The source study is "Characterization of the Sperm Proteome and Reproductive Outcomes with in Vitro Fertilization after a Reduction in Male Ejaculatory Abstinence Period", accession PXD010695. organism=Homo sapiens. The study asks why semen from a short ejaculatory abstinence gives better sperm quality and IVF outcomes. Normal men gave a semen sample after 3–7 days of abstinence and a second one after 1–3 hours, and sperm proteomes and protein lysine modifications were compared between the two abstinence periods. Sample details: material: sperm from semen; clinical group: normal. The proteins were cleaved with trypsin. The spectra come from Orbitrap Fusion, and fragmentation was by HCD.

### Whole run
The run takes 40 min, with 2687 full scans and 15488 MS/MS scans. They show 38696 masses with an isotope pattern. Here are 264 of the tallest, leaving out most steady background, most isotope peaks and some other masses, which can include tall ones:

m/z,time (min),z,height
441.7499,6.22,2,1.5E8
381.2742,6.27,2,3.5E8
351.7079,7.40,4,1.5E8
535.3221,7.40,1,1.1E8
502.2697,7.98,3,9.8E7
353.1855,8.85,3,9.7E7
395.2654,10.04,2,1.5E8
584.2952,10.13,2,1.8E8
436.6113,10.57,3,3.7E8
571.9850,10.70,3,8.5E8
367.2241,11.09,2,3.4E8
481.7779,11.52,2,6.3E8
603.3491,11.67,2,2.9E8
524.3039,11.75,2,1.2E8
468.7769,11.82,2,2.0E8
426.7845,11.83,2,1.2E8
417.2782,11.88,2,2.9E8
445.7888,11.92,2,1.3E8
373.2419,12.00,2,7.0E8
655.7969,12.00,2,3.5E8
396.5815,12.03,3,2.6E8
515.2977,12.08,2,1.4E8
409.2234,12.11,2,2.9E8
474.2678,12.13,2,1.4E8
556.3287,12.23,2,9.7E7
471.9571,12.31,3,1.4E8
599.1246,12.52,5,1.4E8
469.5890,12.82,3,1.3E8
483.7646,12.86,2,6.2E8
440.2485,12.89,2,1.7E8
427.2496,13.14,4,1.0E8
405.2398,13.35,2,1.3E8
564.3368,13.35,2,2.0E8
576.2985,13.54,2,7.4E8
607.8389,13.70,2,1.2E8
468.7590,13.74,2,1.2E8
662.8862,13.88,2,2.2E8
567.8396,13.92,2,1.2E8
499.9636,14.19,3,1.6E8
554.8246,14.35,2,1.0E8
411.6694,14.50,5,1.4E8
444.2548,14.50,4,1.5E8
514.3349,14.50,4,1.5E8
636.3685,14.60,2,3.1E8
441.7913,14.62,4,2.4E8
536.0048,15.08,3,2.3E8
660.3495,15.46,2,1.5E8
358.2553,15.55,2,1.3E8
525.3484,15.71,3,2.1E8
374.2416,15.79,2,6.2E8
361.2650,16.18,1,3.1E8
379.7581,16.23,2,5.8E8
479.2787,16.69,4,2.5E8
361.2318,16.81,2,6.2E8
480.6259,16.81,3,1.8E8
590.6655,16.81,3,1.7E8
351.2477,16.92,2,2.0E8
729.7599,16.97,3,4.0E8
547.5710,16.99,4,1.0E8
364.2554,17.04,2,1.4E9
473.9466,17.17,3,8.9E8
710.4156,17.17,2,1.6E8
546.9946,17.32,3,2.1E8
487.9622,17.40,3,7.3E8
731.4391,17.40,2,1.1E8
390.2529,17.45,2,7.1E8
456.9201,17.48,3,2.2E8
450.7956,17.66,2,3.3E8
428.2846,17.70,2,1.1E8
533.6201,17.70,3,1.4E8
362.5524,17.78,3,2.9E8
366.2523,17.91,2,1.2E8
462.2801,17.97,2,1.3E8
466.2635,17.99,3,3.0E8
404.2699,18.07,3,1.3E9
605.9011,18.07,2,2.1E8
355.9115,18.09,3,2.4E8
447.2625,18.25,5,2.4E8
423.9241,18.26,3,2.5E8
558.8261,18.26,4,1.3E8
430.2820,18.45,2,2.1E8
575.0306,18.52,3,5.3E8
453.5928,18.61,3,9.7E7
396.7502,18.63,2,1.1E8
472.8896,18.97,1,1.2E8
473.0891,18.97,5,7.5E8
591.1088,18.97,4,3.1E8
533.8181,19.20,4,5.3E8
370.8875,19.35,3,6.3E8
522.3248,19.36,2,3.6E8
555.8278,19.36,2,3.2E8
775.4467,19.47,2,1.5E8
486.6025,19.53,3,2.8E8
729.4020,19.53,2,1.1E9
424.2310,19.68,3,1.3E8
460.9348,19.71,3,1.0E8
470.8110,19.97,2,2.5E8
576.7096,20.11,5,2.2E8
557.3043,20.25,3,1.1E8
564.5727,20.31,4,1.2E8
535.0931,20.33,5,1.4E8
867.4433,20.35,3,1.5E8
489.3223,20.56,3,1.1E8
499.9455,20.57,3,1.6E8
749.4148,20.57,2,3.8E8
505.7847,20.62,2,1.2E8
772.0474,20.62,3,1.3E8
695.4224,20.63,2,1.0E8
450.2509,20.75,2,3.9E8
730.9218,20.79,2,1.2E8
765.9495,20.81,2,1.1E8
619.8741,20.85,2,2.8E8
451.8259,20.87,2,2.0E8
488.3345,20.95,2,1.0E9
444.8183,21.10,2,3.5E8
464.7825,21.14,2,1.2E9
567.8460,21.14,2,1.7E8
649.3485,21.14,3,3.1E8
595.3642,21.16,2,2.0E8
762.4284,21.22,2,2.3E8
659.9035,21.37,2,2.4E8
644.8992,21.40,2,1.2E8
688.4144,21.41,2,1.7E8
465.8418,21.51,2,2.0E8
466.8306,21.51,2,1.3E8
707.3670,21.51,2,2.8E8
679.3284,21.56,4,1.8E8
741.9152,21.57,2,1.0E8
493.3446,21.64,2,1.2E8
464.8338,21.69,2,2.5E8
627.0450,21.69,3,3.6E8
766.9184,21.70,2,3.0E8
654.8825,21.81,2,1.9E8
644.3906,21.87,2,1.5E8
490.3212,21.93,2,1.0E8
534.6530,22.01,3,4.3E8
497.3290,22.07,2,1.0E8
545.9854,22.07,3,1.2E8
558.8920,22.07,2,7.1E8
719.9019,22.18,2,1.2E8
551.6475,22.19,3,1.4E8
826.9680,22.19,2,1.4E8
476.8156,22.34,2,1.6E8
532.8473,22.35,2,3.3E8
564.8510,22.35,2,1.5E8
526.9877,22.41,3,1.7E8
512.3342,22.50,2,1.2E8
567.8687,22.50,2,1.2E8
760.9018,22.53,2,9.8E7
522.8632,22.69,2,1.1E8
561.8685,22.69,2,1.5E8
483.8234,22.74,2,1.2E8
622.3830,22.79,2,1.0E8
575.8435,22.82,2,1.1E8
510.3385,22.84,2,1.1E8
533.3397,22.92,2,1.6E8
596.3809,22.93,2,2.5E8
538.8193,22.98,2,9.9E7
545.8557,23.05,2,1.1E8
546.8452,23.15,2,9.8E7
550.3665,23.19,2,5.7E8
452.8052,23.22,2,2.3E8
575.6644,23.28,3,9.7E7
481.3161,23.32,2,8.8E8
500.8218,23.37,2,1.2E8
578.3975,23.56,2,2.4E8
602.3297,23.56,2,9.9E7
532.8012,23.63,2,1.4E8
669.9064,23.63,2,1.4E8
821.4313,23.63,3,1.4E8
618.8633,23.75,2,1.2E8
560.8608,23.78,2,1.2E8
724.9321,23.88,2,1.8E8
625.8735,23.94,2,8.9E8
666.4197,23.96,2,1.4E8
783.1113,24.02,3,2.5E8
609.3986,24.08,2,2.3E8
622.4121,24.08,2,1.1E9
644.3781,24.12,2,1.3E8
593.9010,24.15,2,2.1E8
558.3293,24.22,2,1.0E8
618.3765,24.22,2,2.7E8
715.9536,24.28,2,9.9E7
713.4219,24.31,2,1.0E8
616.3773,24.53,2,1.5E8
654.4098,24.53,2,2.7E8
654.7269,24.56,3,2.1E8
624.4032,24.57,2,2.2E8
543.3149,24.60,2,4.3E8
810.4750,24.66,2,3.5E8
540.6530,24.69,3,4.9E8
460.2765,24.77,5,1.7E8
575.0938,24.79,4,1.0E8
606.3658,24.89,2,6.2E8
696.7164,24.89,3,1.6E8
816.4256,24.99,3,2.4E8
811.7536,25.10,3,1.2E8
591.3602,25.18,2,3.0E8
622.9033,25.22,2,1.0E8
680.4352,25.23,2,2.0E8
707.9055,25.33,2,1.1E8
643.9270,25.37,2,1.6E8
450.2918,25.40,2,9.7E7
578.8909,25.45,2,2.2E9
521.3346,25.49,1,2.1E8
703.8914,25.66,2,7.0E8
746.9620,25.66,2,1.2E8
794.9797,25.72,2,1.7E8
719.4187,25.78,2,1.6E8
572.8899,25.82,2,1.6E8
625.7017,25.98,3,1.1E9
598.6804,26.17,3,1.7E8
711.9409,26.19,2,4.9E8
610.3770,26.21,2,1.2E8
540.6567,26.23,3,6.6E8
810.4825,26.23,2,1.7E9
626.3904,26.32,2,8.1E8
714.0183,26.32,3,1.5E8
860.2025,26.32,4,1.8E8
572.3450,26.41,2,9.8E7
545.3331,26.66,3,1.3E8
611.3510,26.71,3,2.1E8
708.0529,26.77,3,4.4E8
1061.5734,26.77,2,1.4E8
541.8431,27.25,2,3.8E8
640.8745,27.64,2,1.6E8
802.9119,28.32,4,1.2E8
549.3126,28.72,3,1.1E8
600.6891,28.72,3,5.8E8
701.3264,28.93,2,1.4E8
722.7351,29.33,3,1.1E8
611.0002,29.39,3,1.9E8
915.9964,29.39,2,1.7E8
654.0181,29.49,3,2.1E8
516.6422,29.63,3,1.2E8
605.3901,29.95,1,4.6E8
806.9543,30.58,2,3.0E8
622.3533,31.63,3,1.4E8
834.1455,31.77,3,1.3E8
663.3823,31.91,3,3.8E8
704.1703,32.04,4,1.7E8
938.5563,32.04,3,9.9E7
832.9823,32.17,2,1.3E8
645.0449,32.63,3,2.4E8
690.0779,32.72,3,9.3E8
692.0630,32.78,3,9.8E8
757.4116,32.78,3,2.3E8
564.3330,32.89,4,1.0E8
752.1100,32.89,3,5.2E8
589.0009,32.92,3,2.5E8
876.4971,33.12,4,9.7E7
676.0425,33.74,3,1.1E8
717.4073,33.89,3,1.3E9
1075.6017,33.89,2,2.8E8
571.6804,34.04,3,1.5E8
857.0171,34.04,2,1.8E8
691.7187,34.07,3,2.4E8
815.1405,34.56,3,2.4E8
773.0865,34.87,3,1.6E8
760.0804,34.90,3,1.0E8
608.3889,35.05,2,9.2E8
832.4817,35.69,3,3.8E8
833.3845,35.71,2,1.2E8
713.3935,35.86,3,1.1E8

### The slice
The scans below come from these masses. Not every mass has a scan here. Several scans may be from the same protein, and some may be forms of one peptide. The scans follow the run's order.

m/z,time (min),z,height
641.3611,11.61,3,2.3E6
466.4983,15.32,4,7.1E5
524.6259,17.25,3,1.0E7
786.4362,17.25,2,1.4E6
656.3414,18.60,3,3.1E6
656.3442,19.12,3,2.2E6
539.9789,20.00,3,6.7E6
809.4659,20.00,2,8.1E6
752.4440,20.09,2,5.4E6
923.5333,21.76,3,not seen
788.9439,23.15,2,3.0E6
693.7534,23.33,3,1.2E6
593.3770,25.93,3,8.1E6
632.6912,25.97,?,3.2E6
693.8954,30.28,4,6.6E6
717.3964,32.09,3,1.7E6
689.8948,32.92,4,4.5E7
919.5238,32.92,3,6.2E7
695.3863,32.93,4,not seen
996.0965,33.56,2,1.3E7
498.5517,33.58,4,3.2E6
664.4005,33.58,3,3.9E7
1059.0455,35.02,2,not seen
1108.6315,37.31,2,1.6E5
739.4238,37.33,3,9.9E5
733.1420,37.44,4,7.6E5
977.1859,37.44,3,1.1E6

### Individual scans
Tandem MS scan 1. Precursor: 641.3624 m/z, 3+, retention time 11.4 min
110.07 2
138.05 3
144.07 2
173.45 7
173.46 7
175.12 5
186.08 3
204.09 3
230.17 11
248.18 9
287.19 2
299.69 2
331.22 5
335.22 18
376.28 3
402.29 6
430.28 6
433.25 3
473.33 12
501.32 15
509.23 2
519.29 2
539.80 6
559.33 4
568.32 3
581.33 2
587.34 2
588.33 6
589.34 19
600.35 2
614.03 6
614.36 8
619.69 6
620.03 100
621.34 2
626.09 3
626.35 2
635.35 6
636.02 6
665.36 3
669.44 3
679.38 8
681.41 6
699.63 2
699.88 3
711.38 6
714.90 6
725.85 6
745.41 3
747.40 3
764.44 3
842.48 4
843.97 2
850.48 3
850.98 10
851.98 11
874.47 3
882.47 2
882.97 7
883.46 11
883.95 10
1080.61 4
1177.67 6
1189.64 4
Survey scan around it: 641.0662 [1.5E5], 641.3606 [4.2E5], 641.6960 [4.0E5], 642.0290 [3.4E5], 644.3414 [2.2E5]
Marked peaks: 175.12 y(1), 669.44 y(3), 335.22 y(3)^2+, 1080.61 y(7), 1177.67 y(8), 589.34 y(8)^2+, 711.38 y(10)^2+, 331.22 b(1), 430.28 b(2), 501.32 b(3), 745.41 b(5), 679.38 y(10)-64^2+, 681.41 b(5)-64, 1189.64 b(10)-64, 402.29 a(2), 473.33 a(3), 620.03 precursor-64^3+, 635.35 precursor-18^3+, 509.23 int. PPAQD, 110.07 immonium H, 230.17 whole tag
Putative peptide: (+229.16)-TVAPM(+15.99)PPAQDHK(+229.16)R [confident]

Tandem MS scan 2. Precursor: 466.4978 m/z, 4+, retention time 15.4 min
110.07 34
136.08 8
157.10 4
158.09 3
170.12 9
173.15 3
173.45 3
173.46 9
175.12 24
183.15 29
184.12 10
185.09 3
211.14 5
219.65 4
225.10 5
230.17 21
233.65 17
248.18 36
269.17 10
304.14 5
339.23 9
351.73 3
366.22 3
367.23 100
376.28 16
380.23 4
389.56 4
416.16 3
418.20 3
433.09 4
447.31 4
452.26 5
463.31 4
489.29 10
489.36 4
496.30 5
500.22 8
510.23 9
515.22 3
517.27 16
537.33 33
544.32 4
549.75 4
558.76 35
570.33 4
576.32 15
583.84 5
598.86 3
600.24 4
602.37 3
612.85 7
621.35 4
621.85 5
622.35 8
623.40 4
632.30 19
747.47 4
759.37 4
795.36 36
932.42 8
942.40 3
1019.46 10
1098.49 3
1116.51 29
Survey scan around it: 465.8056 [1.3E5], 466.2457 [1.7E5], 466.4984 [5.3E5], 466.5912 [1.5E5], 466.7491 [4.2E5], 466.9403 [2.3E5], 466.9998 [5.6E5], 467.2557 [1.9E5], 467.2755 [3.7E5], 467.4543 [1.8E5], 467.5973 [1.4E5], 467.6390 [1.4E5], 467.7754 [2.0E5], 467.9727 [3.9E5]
Marked peaks: 175.12 y(1), 418.20 y(3), 517.27 y(4), 632.30 y(5), 795.36 y(6), 932.42 y(7), 1019.46 y(8), 510.23 y(8)^2+, 1116.51 y(9), 558.76 y(9)^2+, 367.23 b(1), 184.12 b(1)^2+, 233.65 b(2)^2+, 537.33 b(3), 269.17 b(3)^2+, 747.47 b(5), 158.09 y(1)-17, 1098.49 y(9)-18, 549.75 y(9)-18^2+, 339.23 a(1), 157.10 int. PS-28, 183.15 int. PI-28, 185.09 int. PS, 211.14 int. PI, 225.10 int. SH, 416.16 int. HYD, 515.22 int. HYDV, 600.24 int. PSHYD, 110.07 immonium H, 136.08 immonium Y, 230.17 whole tag
Putative peptide: (+229.16)-HVAPIPSHYDVQDR [confident]

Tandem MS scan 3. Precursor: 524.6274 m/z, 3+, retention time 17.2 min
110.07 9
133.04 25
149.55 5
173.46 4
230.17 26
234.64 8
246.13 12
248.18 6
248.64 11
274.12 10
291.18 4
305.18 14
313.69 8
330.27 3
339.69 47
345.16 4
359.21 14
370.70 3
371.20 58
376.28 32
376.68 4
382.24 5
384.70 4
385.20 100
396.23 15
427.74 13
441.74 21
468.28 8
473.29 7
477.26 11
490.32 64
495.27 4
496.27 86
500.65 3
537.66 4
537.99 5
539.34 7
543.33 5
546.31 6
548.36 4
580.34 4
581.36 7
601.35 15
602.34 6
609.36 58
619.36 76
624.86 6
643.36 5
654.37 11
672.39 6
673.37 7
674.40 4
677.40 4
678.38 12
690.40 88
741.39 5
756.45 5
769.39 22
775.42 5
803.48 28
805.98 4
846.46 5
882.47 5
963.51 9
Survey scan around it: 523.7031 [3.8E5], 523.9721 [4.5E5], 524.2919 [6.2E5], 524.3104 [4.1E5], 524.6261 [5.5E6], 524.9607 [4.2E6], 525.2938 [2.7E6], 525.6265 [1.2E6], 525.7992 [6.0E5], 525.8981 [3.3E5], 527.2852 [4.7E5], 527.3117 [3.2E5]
Marked peaks: 376.28 y(1), 490.32 y(2), 619.36 y(3), 690.40 y(4), 803.48 y(5), 963.51 y(6), 359.21 b(1), 496.27 b(2), 248.64 b(2)^2+, 609.36 b(3), 305.18 b(3)^2+, 769.39 b(4), 385.20 b(4)^2+, 882.47 b(5), 441.74 b(5)^2+, 477.26 b(6)^2+, 473.29 y(2)-17, 601.35 y(3)-18, 602.34 y(3)-17, 672.39 y(4)-18, 673.37 y(4)-17, 468.28 a(2), 581.36 a(3), 741.39 a(4), 246.13 int. LC(+57.02)-28, 274.12 int. LC(+57.02), 345.16 int. C(+57.02)LA, 110.07 immonium H, 133.04 immonium C(cam), 230.17 whole tag
Putative peptide: (+229.16)-EHLC(+57.02)LAENK(+229.16) [confident]

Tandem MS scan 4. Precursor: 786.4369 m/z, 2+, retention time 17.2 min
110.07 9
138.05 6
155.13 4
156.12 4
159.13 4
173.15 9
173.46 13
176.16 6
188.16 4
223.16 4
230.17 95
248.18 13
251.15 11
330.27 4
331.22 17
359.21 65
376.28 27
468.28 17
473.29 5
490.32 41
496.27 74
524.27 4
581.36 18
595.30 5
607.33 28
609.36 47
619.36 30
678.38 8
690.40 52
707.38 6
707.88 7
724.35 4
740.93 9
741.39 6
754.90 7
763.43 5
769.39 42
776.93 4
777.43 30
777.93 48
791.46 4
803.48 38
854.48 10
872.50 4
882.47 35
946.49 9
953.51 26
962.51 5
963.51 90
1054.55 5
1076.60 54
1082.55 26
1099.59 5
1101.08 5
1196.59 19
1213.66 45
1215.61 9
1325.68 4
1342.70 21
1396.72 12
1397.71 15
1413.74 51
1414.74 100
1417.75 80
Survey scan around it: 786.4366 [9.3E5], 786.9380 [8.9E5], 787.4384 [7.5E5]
The same neutral mass as scan 3, in a different charge state and at about the same time. The peaks in common include that scan's b(4), b(5), y(1), y(2), y(3), y(4), y(5) and y(6).
Marked peaks: 376.28 y(1), 490.32 y(2), 619.36 y(3), 690.40 y(4), 803.48 y(5), 963.51 y(6), 1076.60 y(7), 1213.66 y(8), 607.33 y(8)^2+, 359.21 b(1), 496.27 b(2), 609.36 b(3), 769.39 b(4), 882.47 b(5), 953.51 b(6), 1082.55 b(7), 1196.59 b(8), 473.29 y(2)-17, 946.49 y(6)-17, 331.22 a(1), 468.28 a(2), 581.36 a(3), 741.39 a(4), 854.48 a(5), 1054.55 a(7), 777.43 precursor-18^2+, 777.93 precursor-17^2+, 223.16 int. HL-28, 251.15 int. HL, 524.27 int. HLC(+57.02)L, 110.07 immonium H, 230.17 whole tag
Putative peptide: (+229.16)-EHLC(+57.02)LAENK(+229.16) [confident]

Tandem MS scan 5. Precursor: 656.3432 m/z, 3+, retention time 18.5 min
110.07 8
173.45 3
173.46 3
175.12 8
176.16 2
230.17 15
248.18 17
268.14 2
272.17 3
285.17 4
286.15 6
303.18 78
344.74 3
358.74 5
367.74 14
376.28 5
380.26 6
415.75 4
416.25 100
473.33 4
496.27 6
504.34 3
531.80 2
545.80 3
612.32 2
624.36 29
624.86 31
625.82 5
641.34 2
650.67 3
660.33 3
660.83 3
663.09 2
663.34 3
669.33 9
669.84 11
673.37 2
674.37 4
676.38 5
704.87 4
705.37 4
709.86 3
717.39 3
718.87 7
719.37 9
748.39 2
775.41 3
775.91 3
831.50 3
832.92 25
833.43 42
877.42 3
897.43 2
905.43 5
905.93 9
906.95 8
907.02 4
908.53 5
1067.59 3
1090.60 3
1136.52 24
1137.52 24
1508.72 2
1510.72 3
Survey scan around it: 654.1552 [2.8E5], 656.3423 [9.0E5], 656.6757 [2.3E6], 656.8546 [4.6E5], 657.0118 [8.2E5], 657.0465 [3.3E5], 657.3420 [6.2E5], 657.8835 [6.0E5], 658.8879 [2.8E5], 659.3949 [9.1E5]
Marked peaks: 175.12 y(1), 303.18 y(2), 717.39 y(6), 877.42 y(7), 1136.52 y(9), 358.74 b(2)^2+, 831.50 b(3), 416.25 b(3)^2+, 496.27 b(4)^2+, 1090.60 b(5), 545.80 b(5)^2+, 625.82 b(6)^2+, 669.33 b(7)^2+, 718.87 b(8)^2+, 775.41 b(9)^2+, 832.92 b(10)^2+, 285.17 y(2)-18, 286.15 y(2)-17, 660.33 b(7)-18^2+, 709.86 b(8)-18^2+, 650.67 precursor-17^3+, 230.17 whole tag, 660.83 b(7)-18^2+ 13C, 669.84 b(7)^2+ 13C, 719.37 b(8)^2+ 13C, 775.91 b(9)^2+ 13C, 833.43 b(10)^2+ 13C, 1137.52 y(9) 13C
Putative peptide: (+229.16)-K(+229.16)EN(+0.98)C(+57.02)VC(+57.02)SVIDQR [confident]

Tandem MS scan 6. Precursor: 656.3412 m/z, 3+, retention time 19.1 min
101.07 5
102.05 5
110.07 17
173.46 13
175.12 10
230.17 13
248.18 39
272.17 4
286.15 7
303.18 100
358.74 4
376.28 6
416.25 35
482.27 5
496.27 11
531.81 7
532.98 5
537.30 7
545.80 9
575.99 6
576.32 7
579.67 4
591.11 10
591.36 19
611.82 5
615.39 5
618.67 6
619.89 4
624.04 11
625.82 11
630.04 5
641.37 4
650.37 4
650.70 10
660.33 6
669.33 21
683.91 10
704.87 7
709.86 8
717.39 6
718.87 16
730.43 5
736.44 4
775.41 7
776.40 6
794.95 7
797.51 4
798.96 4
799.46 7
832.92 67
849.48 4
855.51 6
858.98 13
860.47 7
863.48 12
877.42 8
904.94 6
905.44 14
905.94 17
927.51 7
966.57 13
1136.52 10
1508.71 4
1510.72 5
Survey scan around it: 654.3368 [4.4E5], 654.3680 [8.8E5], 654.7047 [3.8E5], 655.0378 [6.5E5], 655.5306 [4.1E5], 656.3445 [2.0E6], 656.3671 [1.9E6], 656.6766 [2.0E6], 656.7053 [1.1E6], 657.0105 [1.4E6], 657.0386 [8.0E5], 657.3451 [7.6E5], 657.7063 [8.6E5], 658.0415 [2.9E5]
The same precursor as scan 5. Recurring here: that scan's b(8)^2+, b(9)^2+, b(10)^2+, y(1), y(2), y(6), y(7) and y(9).
Marked peaks: 175.12 y(1), 303.18 y(2), 717.39 y(6), 877.42 y(7), 1136.52 y(9), 358.74 b(2)^2+, 416.25 b(3)^2+, 496.27 b(4)^2+, 545.80 b(5)^2+, 625.82 b(6)^2+, 669.33 b(7)^2+, 718.87 b(8)^2+, 775.41 b(9)^2+, 832.92 b(10)^2+, 286.15 y(2)-17, 660.33 b(7)-18^2+, 709.86 b(8)-18^2+, 101.07 immonium Q, 102.05 immonium E, 230.17 whole tag
Putative peptide: (+229.16)-K(+229.16)EN(+0.98)C(+57.02)VC(+57.02)SVIDQR [confident]

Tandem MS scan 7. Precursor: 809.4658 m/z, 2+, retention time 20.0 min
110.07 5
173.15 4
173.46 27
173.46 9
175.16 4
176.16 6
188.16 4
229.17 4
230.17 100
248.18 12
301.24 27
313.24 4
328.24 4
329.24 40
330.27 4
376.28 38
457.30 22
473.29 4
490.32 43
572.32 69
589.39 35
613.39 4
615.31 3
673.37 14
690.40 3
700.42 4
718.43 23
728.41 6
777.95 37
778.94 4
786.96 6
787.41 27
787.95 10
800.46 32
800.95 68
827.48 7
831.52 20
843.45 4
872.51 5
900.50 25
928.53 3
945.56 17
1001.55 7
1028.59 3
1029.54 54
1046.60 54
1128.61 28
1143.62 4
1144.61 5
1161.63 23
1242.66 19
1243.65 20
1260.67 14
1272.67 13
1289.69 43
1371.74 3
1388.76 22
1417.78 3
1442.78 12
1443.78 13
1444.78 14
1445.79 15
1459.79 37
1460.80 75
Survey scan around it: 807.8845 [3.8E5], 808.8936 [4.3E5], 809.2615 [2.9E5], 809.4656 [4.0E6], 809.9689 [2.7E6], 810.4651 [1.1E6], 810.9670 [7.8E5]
Marked peaks: 376.28 y(1), 490.32 y(2), 589.39 y(3), 718.43 y(4), 831.52 y(5), 945.56 y(6), 1046.60 y(7), 1161.63 y(8), 1289.69 y(9), 329.24 b(1), 457.30 b(2), 572.32 b(3), 673.37 b(4), 787.41 b(5), 900.50 b(6), 1029.54 b(7), 1128.61 b(8), 1242.66 b(9), 700.42 y(4)-18, 928.53 y(6)-17, 1028.59 y(7)-18, 1143.62 y(8)-18, 1144.61 y(8)-17, 1272.67 y(9)-17, 301.24 a(1), 872.51 a(6), 1001.55 a(7), 800.46 precursor-18^2+, 800.95 precursor-17^2+, 230.17 whole tag
Putative peptide: (+229.16)-VQDTNLEVNK(+229.16) [confident]

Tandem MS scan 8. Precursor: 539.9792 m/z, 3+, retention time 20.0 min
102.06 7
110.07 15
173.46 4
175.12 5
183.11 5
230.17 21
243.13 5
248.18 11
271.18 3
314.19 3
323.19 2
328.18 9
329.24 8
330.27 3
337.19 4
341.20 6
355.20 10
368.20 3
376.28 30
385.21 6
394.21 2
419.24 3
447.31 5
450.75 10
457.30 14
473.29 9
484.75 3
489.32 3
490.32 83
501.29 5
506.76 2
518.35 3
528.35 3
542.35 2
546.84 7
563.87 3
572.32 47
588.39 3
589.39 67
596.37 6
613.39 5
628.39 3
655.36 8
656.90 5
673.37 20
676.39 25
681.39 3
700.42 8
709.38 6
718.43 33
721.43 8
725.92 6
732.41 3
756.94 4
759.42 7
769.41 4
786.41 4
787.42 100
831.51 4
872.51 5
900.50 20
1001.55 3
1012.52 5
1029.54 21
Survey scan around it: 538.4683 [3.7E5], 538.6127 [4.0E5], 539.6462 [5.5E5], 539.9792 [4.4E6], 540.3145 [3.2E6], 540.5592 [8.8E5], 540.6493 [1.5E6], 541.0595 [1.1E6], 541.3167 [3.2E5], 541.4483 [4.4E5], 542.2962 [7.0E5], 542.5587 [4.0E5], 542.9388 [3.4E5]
The same neutral mass as scan 7, at another charge and at about the same time. Shared peaks include that scan's b(5), b(6), b(7), y(1), y(2), y(3), y(4) and y(5).
Marked peaks: 376.28 y(1), 490.32 y(2), 589.39 y(3), 718.43 y(4), 831.51 y(5), 329.24 b(1), 457.30 b(2), 572.32 b(3), 673.37 b(4), 787.42 b(5), 900.50 b(6), 1029.54 b(7), 473.29 y(2)-17, 700.42 y(4)-18, 655.36 b(4)-18, 769.41 b(5)-18, 1012.52 b(7)-17, 759.42 a(5), 872.51 a(6), 1001.55 a(7), 243.13 int. LE, 102.06 immonium E, 230.17 whole tag
Putative peptide: (+229.16)-VQDTNLEVNK(+229.16) [confident]

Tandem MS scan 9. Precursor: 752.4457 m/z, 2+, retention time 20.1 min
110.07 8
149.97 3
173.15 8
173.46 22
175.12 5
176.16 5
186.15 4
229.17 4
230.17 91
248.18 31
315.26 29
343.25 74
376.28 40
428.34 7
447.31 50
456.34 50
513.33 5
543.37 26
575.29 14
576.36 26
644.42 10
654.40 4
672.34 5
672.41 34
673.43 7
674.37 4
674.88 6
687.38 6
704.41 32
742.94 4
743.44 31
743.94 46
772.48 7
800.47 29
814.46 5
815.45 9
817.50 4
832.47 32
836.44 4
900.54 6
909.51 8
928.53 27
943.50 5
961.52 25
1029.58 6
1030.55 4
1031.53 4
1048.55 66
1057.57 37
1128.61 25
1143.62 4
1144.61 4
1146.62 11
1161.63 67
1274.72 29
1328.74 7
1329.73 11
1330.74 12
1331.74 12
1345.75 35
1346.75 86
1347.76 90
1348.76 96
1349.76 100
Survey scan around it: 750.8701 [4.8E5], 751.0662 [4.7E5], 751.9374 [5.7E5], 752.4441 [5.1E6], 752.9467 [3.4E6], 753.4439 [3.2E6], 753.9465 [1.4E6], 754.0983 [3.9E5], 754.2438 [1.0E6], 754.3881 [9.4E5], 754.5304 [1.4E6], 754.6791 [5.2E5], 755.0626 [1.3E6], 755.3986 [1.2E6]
Marked peaks: 376.28 y(1), 447.31 y(2), 576.36 y(3), 704.41 y(4), 832.47 y(5), 961.52 y(6), 1048.55 y(7), 1161.63 y(8), 343.25 b(1), 456.34 b(2), 543.37 b(3), 672.41 b(4), 800.47 b(5), 928.53 b(6), 1057.57 b(7), 1128.61 b(8), 687.38 y(4)-17, 814.46 y(5)-18, 815.45 y(5)-17, 943.50 y(6)-18, 1031.53 y(7)-17, 1143.62 y(8)-18, 1144.61 y(8)-17, 654.40 b(4)-18, 315.26 a(1), 428.34 a(2), 644.42 a(4), 772.48 a(5), 900.54 a(6), 1029.58 a(7), 743.44 precursor-18^2+, 743.94 precursor-17^2+, 230.17 whole tag
Putative peptide: (+229.16)-LLSEQQEAK(+229.16) [confident]

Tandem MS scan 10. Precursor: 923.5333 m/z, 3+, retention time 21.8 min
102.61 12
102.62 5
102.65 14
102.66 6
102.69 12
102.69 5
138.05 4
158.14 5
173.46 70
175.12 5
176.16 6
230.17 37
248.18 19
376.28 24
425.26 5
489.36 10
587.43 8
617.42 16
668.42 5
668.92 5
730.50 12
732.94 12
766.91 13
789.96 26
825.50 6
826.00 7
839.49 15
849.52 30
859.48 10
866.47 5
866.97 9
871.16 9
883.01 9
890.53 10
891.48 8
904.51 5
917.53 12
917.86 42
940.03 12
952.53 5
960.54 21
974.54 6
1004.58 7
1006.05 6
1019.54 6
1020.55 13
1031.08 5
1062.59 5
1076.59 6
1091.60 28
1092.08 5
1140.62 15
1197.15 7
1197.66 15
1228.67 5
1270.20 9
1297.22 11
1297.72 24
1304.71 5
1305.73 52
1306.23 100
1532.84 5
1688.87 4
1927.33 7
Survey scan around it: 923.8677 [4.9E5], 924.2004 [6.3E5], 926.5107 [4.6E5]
Marked peaks: 376.28 y(1), 489.36 y(2), 617.42 y(3), 730.50 y(4), 890.53 y(5), 1004.58 y(6), 1091.60 y(7), 1304.71 y(9), 960.54 y(12)^2+, 587.43 b(1), 849.52 b(3), 425.26 b(3)^2+, 668.42 b(5)^2+, 732.94 b(6)^2+, 789.96 b(7)^2+, 839.49 b(8)^2+, 883.01 b(9)^2+, 940.03 b(10)^2+, 1076.59 b(12)^2+, 1140.62 b(13)^2+, 1197.15 b(14)^2+, 917.53 precursor-18^3+, 917.86 precursor-17^3+, 230.17 whole tag, 668.92 b(5)^2+ 13C, 1197.66 b(14)^2+ 13C
Putative peptide: (+229.16)-K(+229.16)FDEK(+229.16)ENVSNC(+57.02)IQLK(+229.16) [confident]

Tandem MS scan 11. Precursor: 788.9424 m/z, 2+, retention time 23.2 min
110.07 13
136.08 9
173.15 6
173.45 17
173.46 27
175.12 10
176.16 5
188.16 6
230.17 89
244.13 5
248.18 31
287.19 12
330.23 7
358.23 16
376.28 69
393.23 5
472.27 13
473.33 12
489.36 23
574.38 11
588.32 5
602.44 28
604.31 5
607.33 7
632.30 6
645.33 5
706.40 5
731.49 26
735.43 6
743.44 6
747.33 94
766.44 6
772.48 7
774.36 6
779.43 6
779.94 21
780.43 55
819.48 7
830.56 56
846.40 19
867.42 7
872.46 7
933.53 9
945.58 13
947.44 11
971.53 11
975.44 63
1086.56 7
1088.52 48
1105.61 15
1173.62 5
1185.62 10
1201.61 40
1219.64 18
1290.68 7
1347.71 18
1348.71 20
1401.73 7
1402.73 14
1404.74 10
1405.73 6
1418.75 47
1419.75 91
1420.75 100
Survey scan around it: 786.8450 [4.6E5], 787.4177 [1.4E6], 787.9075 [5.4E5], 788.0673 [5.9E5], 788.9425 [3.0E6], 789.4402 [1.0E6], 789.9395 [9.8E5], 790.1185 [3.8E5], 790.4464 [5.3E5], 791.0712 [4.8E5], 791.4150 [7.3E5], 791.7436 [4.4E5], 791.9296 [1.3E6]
Marked peaks: 376.28 y(1), 489.36 y(2), 602.44 y(3), 731.49 y(4), 830.56 y(5), 945.58 y(6), 1105.61 y(7), 1290.68 y(9), 287.19 b(1), 358.23 b(2), 472.27 b(3), 632.30 b(4), 747.33 b(5), 846.40 b(6), 975.44 b(7), 1088.52 b(8), 1201.61 b(9), 330.23 a(2), 604.31 a(4), 947.44 a(7), 1173.62 a(9), 779.94 precursor-18^2+, 780.43 precursor-17^2+, 230.17 whole tag
Putative peptide: (+229.16)-GANC(+57.02)DVELLK(+229.16) [confident]

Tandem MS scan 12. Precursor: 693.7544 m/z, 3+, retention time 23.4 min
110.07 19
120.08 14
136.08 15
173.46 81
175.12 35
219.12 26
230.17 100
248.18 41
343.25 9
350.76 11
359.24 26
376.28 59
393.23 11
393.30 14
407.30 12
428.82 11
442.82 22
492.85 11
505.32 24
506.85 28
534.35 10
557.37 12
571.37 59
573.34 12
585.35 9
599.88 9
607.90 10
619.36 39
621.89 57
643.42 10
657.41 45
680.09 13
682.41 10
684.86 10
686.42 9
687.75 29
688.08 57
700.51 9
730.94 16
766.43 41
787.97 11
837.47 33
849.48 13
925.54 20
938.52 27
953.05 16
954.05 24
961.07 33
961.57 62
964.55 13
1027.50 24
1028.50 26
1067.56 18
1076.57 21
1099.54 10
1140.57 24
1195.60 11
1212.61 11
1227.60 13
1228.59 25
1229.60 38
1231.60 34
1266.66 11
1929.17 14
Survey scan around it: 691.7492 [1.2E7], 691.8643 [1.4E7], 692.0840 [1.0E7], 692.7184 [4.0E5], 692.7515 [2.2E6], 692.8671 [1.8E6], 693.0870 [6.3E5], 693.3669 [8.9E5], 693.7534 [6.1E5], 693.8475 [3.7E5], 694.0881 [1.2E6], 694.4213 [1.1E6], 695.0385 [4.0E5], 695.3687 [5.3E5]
Marked peaks: 376.28 y(1), 505.32 y(2), 619.36 y(3), 766.43 y(4), 837.47 y(5), 938.52 y(6), 1067.56 y(7), 1266.66 y(9), 343.25 b(1), 700.51 b(2), 350.76 b(2)^2+, 407.30 b(3)^2+, 442.82 b(4)^2+, 506.85 b(5)^2+, 571.37 b(6)^2+, 621.89 b(7)^2+, 657.41 b(8)^2+, 730.94 b(9)^2+, 787.97 b(10)^2+, 687.75 precursor-18^3+, 688.08 precursor-17^3+, 120.08 immonium F, 230.17 whole tag
Putative peptide: (+229.16)-LK(+229.16)IAQETAFNEK(+229.16) [confident]

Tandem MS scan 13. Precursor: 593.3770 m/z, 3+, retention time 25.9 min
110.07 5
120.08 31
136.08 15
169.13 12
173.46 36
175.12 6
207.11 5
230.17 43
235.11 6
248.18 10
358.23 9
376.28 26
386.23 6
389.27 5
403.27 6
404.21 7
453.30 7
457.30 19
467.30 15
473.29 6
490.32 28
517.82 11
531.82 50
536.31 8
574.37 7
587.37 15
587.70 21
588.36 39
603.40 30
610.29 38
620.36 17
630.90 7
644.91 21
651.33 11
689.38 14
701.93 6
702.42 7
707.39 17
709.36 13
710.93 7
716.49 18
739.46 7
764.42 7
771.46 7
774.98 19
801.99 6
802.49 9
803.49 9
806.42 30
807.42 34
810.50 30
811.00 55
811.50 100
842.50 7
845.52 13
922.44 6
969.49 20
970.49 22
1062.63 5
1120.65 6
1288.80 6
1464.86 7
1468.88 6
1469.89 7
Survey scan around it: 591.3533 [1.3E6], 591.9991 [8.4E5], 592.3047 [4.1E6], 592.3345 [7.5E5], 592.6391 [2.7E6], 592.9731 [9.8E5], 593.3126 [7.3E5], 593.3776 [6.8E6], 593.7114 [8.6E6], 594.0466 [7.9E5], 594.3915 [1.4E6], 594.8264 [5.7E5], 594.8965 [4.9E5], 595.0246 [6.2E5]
Marked peaks: 376.28 y(1), 490.32 y(2), 603.40 y(3), 716.49 y(4), 845.52 y(5), 1120.65 y(7), 739.46 y(8)^2+, 403.27 b(3)^2+, 467.30 b(4)^2+, 1062.63 b(5), 531.82 b(5)^2+, 588.36 b(6)^2+, 1288.80 b(7), 644.91 b(7)^2+, 701.93 b(8)^2+, 473.29 y(2)-17, 587.37 precursor-18^3+, 587.70 precursor-17^3+, 120.08 immonium F, 230.17 whole tag, 702.42 b(8)^2+ 13C
Putative peptide: (+229.16)-AK(+229.16)FQELLNK(+229.16) [confident]
Probable second peptide in the scan: (+229.16)-GAVYSFDPVGSYQR [z=3] - 175.12 y(1), 358.23 b(2), 457.30 b(3), 610.29 y(5), 620.36 b(4), 707.39 b(5), 709.36 y(6), 806.42 y(7), 969.49 b(7)

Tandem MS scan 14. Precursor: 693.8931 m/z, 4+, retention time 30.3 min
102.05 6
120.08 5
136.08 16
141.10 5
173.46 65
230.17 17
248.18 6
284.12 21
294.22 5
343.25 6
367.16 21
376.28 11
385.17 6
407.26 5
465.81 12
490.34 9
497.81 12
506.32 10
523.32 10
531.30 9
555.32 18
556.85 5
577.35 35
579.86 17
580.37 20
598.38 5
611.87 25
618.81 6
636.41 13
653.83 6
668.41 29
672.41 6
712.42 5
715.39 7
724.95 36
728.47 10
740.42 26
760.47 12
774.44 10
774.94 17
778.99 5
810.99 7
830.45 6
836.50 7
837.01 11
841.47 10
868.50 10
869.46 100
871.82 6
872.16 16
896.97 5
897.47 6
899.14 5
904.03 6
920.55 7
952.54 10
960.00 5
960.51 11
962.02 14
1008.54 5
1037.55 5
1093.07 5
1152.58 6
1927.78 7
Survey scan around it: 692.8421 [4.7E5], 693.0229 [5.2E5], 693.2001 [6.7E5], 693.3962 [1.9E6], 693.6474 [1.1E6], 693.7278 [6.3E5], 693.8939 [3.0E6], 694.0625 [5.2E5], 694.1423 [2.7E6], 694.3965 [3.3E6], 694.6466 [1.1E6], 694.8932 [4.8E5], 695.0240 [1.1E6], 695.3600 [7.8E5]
Marked peaks: 376.28 y(1), 497.81 y(4)^2+, 555.32 y(5)^2+, 611.87 y(6)^2+, 668.41 y(7)^2+, 724.95 y(8)^2+, 760.47 y(9)^2+, 810.99 y(10)^2+, 868.50 y(11)^2+, 904.03 y(12)^2+, 952.54 y(13)^2+, 343.25 b(1), 506.32 b(2), 577.35 b(3), 740.42 b(4), 869.46 b(5), 1037.55 b(7), 1152.58 b(8), 465.81 y(4)-64^2+, 523.32 y(5)-64^2+, 579.86 y(6)-64^2+, 636.41 y(7)-64^2+, 728.47 y(9)-64^2+, 778.99 y(10)-64^2+, 836.50 y(11)-64^2+, 920.55 y(13)-64^2+, 712.42 a(4), 841.47 a(5), 284.12 int. PAD, 385.17 int. PADT, 102.05 immonium E, 136.08 immonium Y, 230.17 whole tag, 580.37 y(6)-64^2+ 13C, 837.01 y(11)-64^2+ 13C
Putative peptide: (+229.16)-LYAYEPADTALLLDNM(+15.99)K(+229.16)K(+229.16) [confident]

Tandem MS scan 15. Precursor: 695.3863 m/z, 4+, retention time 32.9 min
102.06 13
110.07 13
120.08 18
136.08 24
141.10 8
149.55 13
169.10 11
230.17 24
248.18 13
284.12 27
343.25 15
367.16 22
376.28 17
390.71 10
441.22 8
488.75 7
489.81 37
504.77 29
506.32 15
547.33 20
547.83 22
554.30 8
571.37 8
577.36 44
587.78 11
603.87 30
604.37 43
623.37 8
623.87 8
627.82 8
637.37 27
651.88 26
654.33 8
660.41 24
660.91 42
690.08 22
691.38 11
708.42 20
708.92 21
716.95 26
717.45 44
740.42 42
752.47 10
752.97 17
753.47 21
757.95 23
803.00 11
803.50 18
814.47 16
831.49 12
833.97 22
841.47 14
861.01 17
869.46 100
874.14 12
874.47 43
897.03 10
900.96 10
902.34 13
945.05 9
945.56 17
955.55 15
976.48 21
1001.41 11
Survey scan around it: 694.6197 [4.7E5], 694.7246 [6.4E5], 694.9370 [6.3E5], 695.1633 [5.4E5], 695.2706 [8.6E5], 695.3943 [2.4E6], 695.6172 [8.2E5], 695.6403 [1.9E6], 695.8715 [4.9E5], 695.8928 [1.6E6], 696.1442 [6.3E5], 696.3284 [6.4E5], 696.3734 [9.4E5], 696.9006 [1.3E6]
Relative to scan 14, the neutral mass is about 5.97 Da heavier. The peaks in common include scan 14's b(1), b(2), b(3), b(4), b(5) and y(1). Shifted by that mass, divided by the ion's charge: scan 14's y(13)^2+ to 955.55.
Marked peaks: 376.28 y(1), 489.81 y(4)^2+, 547.33 y(5)^2+, 603.87 y(6)^2+, 660.41 y(7)^2+, 716.95 y(8)^2+, 752.47 y(9)^2+, 803.00 y(10)^2+, 955.55 y(13)^2+, 637.37 y(13)^3+, 343.25 b(1), 506.32 b(2), 577.36 b(3), 740.42 b(4), 869.46 b(5), 841.47 a(5), 102.06 immonium E, 136.08 immonium Y, 230.17 whole tag, 547.83 y(5)^2+ 13C, 604.37 y(6)^2+ 13C, 717.45 y(8)^2+ 13C, 752.97 y(9)^2+ 13C, 753.47 y(9)^2+ 13C2, 803.50 y(10)^2+ 13C
Putative peptide: (+229.16)-LYAYEPADTALLLDNMK(+229.16)K(+229.16) with a sodium ion in place of a proton (+21.982 Da) (unlocalised) [fairly confident]

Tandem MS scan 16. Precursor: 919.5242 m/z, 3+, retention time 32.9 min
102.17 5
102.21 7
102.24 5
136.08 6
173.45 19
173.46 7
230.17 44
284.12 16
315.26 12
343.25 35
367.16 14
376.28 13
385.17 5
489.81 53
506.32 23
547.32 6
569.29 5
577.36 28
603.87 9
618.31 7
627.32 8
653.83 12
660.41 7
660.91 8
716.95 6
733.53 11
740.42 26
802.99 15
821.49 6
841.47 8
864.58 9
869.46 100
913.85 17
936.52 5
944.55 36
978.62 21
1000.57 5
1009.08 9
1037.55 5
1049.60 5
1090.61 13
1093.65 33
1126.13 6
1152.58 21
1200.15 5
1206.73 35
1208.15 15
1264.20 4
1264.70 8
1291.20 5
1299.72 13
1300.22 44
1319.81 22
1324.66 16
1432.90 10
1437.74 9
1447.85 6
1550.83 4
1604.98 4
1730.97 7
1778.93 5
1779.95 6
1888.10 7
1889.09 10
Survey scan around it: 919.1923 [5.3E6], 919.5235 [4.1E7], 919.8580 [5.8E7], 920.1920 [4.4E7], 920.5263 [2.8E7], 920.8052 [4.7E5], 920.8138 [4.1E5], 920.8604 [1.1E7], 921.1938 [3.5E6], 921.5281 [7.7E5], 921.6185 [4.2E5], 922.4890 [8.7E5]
Against scan 14, this peptide measures about 15.99 Da lighter. Shared peaks include scan 14's b(1), b(2), b(3), b(4), b(5), b(7), b(8) and y(1). Shifted by that mass, divided by the ion's charge: scan 14's y(4)^2+ to 489.81, y(5)^2+ to 547.32, y(6)^2+ to 603.87, y(7)^2+ to 660.41, y(8)^2+ to 716.95.
Marked peaks: 376.28 y(1), 733.53 y(2), 864.58 y(3), 978.62 y(4), 489.81 y(4)^2+, 1093.65 y(5), 547.32 y(5)^2+, 1206.73 y(6), 603.87 y(6)^2+, 1319.81 y(7), 660.41 y(7)^2+, 1432.90 y(8), 716.95 y(8)^2+, 1604.98 y(10), 802.99 y(10)^2+, 1888.10 y(13), 944.55 y(13)^2+, 1009.08 y(14)^2+, 1090.61 y(15)^2+, 1126.13 y(16)^2+, 343.25 b(1), 506.32 b(2), 577.36 b(3), 740.42 b(4), 869.46 b(5), 1037.55 b(7), 1152.58 b(8), 1324.66 b(10), 1437.74 b(11), 1550.83 b(12), 1778.93 b(14), 1000.57 y(14)-17^2+, 315.26 a(1), 841.47 a(5), 913.85 precursor-17^3+, 284.12 int. PAD, 385.17 int. PADT, 569.29 int. PADTAL, 136.08 immonium Y, 230.17 whole tag, 660.91 y(7)^2+ 13C, 1779.95 b(14) 13C, 1889.09 y(13) 13C
Putative peptide: (+229.16)-LYAYEPADTALLLDNMK(+229.16)K(+229.16) [confident]

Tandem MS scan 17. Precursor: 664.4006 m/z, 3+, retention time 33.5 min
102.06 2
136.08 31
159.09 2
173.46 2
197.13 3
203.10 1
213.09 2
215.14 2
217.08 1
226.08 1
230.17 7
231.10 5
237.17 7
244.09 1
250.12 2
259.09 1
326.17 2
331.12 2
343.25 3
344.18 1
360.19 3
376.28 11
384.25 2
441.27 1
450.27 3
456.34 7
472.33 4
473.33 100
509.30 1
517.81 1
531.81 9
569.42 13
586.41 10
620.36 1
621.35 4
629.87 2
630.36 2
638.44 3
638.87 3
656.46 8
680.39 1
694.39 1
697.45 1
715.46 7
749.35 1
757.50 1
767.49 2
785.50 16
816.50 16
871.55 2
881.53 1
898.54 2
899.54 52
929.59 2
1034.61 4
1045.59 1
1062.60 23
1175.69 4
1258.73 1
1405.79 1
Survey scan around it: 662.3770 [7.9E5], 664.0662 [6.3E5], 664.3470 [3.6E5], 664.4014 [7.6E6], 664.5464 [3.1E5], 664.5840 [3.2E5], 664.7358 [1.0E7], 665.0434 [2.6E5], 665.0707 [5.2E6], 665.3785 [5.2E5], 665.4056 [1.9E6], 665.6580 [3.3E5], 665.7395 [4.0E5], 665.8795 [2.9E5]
Marked peaks: 376.28 y(1), 473.33 y(2), 237.17 y(2)^2+, 586.41 y(3), 715.46 y(4), 816.50 y(5), 929.59 y(6), 343.25 b(1), 456.34 b(2), 569.42 b(3), 656.46 b(4), 785.50 b(5), 899.54 b(6), 1062.60 b(7), 1175.69 b(8), 1405.79 b(10), 697.45 y(4)-18, 638.44 b(4)-18, 767.49 b(5)-18, 881.53 b(6)-18, 1258.73 b(9)-18, 757.50 a(5), 871.55 a(6), 1034.61 a(7), 197.13 int. LT-18, 203.10 int. TE-28, 213.09 int. TE-18, 215.14 int. LT, 217.08 int. SE, 226.08 int. EN-18, 231.10 int. TE, 244.09 int. EN, 326.17 int. LTE-18, 331.12 int. SEN, 344.18 int. LTE, 102.06 immonium E, 136.08 immonium Y, 230.17 whole tag
Putative peptide: (+229.16)-LILSENYLTELPK(+229.16) [confident]

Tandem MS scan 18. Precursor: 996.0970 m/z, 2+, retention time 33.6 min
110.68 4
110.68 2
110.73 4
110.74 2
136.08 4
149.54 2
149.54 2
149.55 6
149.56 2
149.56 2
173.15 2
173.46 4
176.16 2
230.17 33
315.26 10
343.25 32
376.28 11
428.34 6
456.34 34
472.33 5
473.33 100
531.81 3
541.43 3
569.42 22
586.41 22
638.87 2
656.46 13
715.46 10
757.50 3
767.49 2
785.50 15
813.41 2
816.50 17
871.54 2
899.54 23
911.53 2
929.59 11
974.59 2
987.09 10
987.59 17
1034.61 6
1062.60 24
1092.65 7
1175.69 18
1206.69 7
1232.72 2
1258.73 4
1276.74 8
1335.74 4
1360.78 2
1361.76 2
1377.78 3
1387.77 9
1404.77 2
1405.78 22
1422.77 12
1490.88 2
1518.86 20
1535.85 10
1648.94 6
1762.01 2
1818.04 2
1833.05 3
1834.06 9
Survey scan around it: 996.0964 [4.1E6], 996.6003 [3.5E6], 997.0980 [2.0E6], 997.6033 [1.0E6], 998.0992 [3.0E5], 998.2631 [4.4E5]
Same neutral mass as scan 17, at another charge and at about the same time. Recurring here: scan 17's b(8), b(10), y(1), y(2), y(3), y(4), y(5) and y(6).
Marked peaks: 376.28 y(1), 473.33 y(2), 586.41 y(3), 715.46 y(4), 816.50 y(5), 929.59 y(6), 1092.65 y(7), 1206.69 y(8), 1335.74 y(9), 1422.77 y(10), 1535.85 y(11), 1648.94 y(12), 343.25 b(1), 456.34 b(2), 569.42 b(3), 656.46 b(4), 785.50 b(5), 899.54 b(6), 1062.60 b(7), 1175.69 b(8), 1276.74 b(9), 1405.78 b(10), 1518.86 b(11), 1404.77 y(10)-18, 767.49 b(5)-18, 1258.73 b(9)-18, 1387.77 b(10)-18, 315.26 a(1), 428.34 a(2), 541.43 a(3), 757.50 a(5), 871.54 a(6), 1034.61 a(7), 1377.78 a(10), 1490.88 a(11), 987.09 precursor-18^2+, 987.59 precursor-17^2+, 136.08 immonium Y, 230.17 whole tag
Putative peptide: (+229.16)-LILSENYLTELPK(+229.16) [confident]

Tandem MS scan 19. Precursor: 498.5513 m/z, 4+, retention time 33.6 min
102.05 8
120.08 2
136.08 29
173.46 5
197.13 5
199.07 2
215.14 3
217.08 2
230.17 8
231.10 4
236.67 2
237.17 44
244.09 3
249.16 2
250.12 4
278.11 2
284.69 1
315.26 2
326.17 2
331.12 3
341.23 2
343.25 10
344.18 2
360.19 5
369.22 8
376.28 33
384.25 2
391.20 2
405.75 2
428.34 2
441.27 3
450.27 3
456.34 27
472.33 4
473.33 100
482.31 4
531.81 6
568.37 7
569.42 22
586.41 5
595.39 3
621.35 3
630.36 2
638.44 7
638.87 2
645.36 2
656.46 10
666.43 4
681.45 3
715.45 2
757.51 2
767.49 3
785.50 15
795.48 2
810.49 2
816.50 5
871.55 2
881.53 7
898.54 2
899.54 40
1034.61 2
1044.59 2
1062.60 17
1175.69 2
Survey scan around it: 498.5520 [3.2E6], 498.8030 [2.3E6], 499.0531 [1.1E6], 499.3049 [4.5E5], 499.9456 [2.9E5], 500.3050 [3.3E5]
Same neutral mass as scan 18, in a different charge state and at about the same time. The peaks in common include scan 18's b(6), b(7), b(8), y(1), y(2), y(3), y(4) and y(5).
Marked peaks: 376.28 y(1), 473.33 y(2), 237.17 y(2)^2+, 586.41 y(3), 715.45 y(4), 816.50 y(5), 343.25 b(1), 456.34 b(2), 569.42 b(3), 656.46 b(4), 785.50 b(5), 899.54 b(6), 1062.60 b(7), 1175.69 b(8), 638.44 b(4)-18, 767.49 b(5)-18, 881.53 b(6)-18, 1044.59 b(7)-18, 315.26 a(1), 428.34 a(2), 871.55 a(6), 1034.61 a(7), 197.13 int. LT-18, 199.07 int. SE-18, 215.14 int. LT, 217.08 int. SE, 231.10 int. TE, 244.09 int. EN, 250.12 int. NY-28, 278.11 int. NY, 326.17 int. LTE-18, 331.12 int. SEN, 344.18 int. LTE, 391.20 int. NYL, 102.05 immonium E, 136.08 immonium Y, 230.17 whole tag
Putative peptide: (+229.16)-LILSENYLTELPK(+229.16) [confident]

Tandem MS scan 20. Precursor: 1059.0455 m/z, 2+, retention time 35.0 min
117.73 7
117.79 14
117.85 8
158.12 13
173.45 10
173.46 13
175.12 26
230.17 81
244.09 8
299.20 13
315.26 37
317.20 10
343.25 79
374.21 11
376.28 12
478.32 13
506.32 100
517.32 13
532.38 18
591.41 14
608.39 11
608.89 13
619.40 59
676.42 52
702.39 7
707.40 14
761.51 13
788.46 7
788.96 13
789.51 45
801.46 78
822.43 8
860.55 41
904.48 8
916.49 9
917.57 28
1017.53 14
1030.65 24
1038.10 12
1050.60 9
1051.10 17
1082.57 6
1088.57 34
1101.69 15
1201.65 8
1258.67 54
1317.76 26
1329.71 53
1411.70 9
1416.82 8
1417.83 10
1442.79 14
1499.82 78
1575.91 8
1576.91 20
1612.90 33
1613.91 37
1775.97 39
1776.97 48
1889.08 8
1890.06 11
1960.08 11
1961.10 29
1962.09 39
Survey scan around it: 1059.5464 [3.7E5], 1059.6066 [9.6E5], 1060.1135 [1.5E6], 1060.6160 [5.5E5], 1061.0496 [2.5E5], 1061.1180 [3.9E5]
Marked peaks: 376.28 y(1), 707.40 y(4), 822.43 y(5), 1082.57 y(7), 317.20 b(1), 517.32 b(3), 904.48 b(6), 230.17 whole tag
Putative peptide: (+229.16)-SLSLC(+57.02)NMFLDEMAK(+229.16) [fairly confident]
Probable second peptide in the scan: (+229.16)-LYIGLAGLATDVQTVAQR [z=2] - 175.12 y(1), 374.21 y(3), 506.32 b(2), 619.40 b(3), 676.42 b(4), 702.39 y(6), 789.51 b(5), 801.46 y(7), 860.55 b(6), 916.49 y(8), 917.57 b(7), 1017.53 y(9), 1030.65 b(8), 1088.57 y(10), 1101.69 b(9), 1201.65 y(11), 1258.67 y(12), 1317.76 b(11), 1329.71 y(13), 1442.79 y(14), 1499.82 y(15), 1612.90 y(16), 1775.97 y(17)

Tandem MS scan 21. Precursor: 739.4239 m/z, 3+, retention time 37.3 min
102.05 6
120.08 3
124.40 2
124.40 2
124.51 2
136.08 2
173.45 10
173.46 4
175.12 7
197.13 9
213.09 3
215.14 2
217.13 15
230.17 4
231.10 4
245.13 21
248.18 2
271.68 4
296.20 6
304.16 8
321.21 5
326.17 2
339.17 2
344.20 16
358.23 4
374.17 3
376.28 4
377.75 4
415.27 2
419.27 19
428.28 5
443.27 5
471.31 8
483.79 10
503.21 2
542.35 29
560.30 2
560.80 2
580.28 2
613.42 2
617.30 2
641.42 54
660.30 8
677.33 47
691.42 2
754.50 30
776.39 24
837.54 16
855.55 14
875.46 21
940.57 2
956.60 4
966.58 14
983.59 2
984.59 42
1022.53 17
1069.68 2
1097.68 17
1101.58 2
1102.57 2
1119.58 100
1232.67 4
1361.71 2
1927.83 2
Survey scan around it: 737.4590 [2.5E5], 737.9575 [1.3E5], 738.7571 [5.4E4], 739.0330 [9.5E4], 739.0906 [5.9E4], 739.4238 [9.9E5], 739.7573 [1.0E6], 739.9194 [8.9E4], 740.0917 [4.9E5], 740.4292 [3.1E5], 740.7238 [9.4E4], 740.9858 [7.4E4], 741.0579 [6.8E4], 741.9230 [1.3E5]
Marked peaks: 175.12 y(1), 304.16 y(2), 580.28 y(4), 677.33 y(5), 339.17 y(5)^2+, 776.39 y(6), 875.46 y(7), 1022.53 y(8), 1119.58 y(9), 560.30 y(9)^2+, 1232.67 y(10), 1361.71 y(11), 358.23 b(1), 471.31 b(2), 542.35 b(3), 641.42 b(4), 754.50 b(5), 855.55 b(6), 984.59 b(7), 1097.68 b(8), 660.30 y(5)-17, 1101.58 y(9)-18, 1102.57 y(9)-17, 837.54 b(6)-18, 966.58 b(7)-18, 613.42 a(4), 956.60 a(7), 1069.68 a(8), 197.13 int. VP, 213.09 int. TE-18, 215.14 int. LT, 217.13 int. PF-28, 231.10 int. TE, 245.13 int. PF, 296.20 int. VVP, 344.20 int. PFV, 374.17 int. PFE, 443.27 int. PFVV, 503.21 int. PFEE, 102.05 immonium E, 120.08 immonium F, 230.17 whole tag, 560.80 y(9)^2+ 13C
Putative peptide: (+229.16)-QLAVLTELPFVVPFEER [confident]

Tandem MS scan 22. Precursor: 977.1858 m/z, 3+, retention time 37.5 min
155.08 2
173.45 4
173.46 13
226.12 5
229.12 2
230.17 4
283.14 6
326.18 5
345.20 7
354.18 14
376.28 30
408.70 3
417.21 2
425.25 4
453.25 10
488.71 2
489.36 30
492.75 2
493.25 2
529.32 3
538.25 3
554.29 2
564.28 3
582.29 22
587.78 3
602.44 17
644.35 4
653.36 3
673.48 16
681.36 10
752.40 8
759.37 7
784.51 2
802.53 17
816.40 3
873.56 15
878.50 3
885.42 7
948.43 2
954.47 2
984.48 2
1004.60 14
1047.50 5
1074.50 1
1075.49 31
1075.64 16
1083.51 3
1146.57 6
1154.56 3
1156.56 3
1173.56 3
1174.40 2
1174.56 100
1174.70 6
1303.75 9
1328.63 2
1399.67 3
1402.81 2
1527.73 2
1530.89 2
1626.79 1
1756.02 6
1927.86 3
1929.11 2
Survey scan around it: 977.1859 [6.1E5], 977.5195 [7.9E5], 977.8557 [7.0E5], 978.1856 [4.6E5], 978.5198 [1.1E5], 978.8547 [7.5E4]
Marked peaks: 376.28 y(1), 489.36 y(2), 602.44 y(3), 673.48 y(4), 802.53 y(5), 873.56 y(6), 1004.60 y(7), 1075.64 y(8), 1174.70 y(9), 1303.75 y(10), 1402.81 y(11), 1530.89 y(13), 878.50 y(16)^2+, 345.20 b(1), 529.32 b(3), 644.35 b(4), 759.37 b(5), 816.40 b(6), 1075.49 b(8), 1174.56 b(9), 1328.63 b(11), 1399.67 b(12), 1527.73 b(14), 1626.79 b(15), 784.51 y(5)-18, 1156.56 b(9)-18, 1047.50 a(8), 1146.57 a(9), 155.08 int. PG, 226.12 int. PGA, 229.12 int. ID, 283.14 int. PGAG, 354.18 int. PGAGA, 453.25 int. PGAGAV, 230.17 whole tag
Putative peptide: (+229.16)-N(+0.98)AIDDGC(+57.02)VVPGAGAVEVAMAEALIK(+229.16) [confident]

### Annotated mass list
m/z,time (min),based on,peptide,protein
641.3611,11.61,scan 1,(+229.16)-TVAPM(+15.99)PPAQDHK(+229.16)R,GART
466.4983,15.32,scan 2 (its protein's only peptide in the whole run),(+229.16)-HVAPIPSHYDVQDR,MOSPD3 (rests on one peptide)
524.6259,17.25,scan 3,(+229.16)-EHLC(+57.02)LAENK(+229.16),TSGA10
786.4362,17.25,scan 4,(+229.16)-EHLC(+57.02)LAENK(+229.16),TSGA10
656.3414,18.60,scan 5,(+229.16)-K(+229.16)EN(+0.98)C(+57.02)VC(+57.02)SVIDQR,TCP11
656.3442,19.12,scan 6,(+229.16)-K(+229.16)EN(+0.98)C(+57.02)VC(+57.02)SVIDQR,TCP11
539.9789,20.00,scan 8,(+229.16)-VQDTNLEVNK(+229.16),TSGA10
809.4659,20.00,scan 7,(+229.16)-VQDTNLEVNK(+229.16),TSGA10
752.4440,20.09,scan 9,(+229.16)-LLSEQQEAK(+229.16),LRRC37B
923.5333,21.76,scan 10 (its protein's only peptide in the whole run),(+229.16)-K(+229.16)FDEK(+229.16)ENVSNC(+57.02)IQLK(+229.16),MCTS1 (rests on one peptide)
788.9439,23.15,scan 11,(+229.16)-GANC(+57.02)DVELLK(+229.16),TSGA10
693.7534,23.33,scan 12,(+229.16)-LK(+229.16)IAQETAFNEK(+229.16),TSGA10
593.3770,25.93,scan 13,(+229.16)-AK(+229.16)FQELLNK(+229.16),TCP11
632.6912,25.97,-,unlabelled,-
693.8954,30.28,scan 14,(+229.16)-LYAYEPADTALLLDNM(+15.99)K(+229.16)K(+229.16),AGR2
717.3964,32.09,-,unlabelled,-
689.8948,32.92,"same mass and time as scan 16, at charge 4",(+229.16)-LYAYEPADTALLLDNMK(+229.16)K(+229.16),AGR2
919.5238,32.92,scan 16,(+229.16)-LYAYEPADTALLLDNMK(+229.16)K(+229.16),AGR2
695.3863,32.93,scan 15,(+229.16)-LYAYEPADTALLLDNMK(+229.16)K(+229.16) + a sodium ion in place of a proton (+21.982 Da) (site open),AGR2
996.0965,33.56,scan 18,(+229.16)-LILSENYLTELPK(+229.16),LRRC37B
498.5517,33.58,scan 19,(+229.16)-LILSENYLTELPK(+229.16),LRRC37B
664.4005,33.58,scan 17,(+229.16)-LILSENYLTELPK(+229.16),LRRC37B
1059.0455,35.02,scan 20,(+229.16)-SLSLC(+57.02)NMFLDEMAK(+229.16),NCKAP1
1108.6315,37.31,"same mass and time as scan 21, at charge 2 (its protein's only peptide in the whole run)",(+229.16)-QLAVLTELPFVVPFEER,UBE3C (rests on one peptide)
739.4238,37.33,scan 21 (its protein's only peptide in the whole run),(+229.16)-QLAVLTELPFVVPFEER,UBE3C (rests on one peptide)
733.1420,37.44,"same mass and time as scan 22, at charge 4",(+229.16)-N(+0.98)AIDDGC(+57.02)VVPGAGAVEVAMAEALIK(+229.16),CCT6A
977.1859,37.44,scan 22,(+229.16)-N(+0.98)AIDDGC(+57.02)VVPGAGAVEVAMAEALIK(+229.16),CCT6A

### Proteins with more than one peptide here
- Scans 3, 4, 7, 8, 11 and 12: 4 peptides of Testis-specific gene 10 protein (TSGA10, Q9BZW7). These scans cover residues 18-27, 126-137, 389-398 and 597-605 of its 698 residues.
- Scans 5, 6 and 13: 2 peptides of T-complex protein 11 homolog (TCP11, Q8WWU5). These scans cover residues 228-236 and 418-429 of its 503 residues.
- Scans 9, 17, 18 and 19: 2 peptides of Leucine-rich repeat-containing protein 37B (LRRC37B, Q96QE4). These scans cover residues 584-596 and 852-860 of its 947 residues.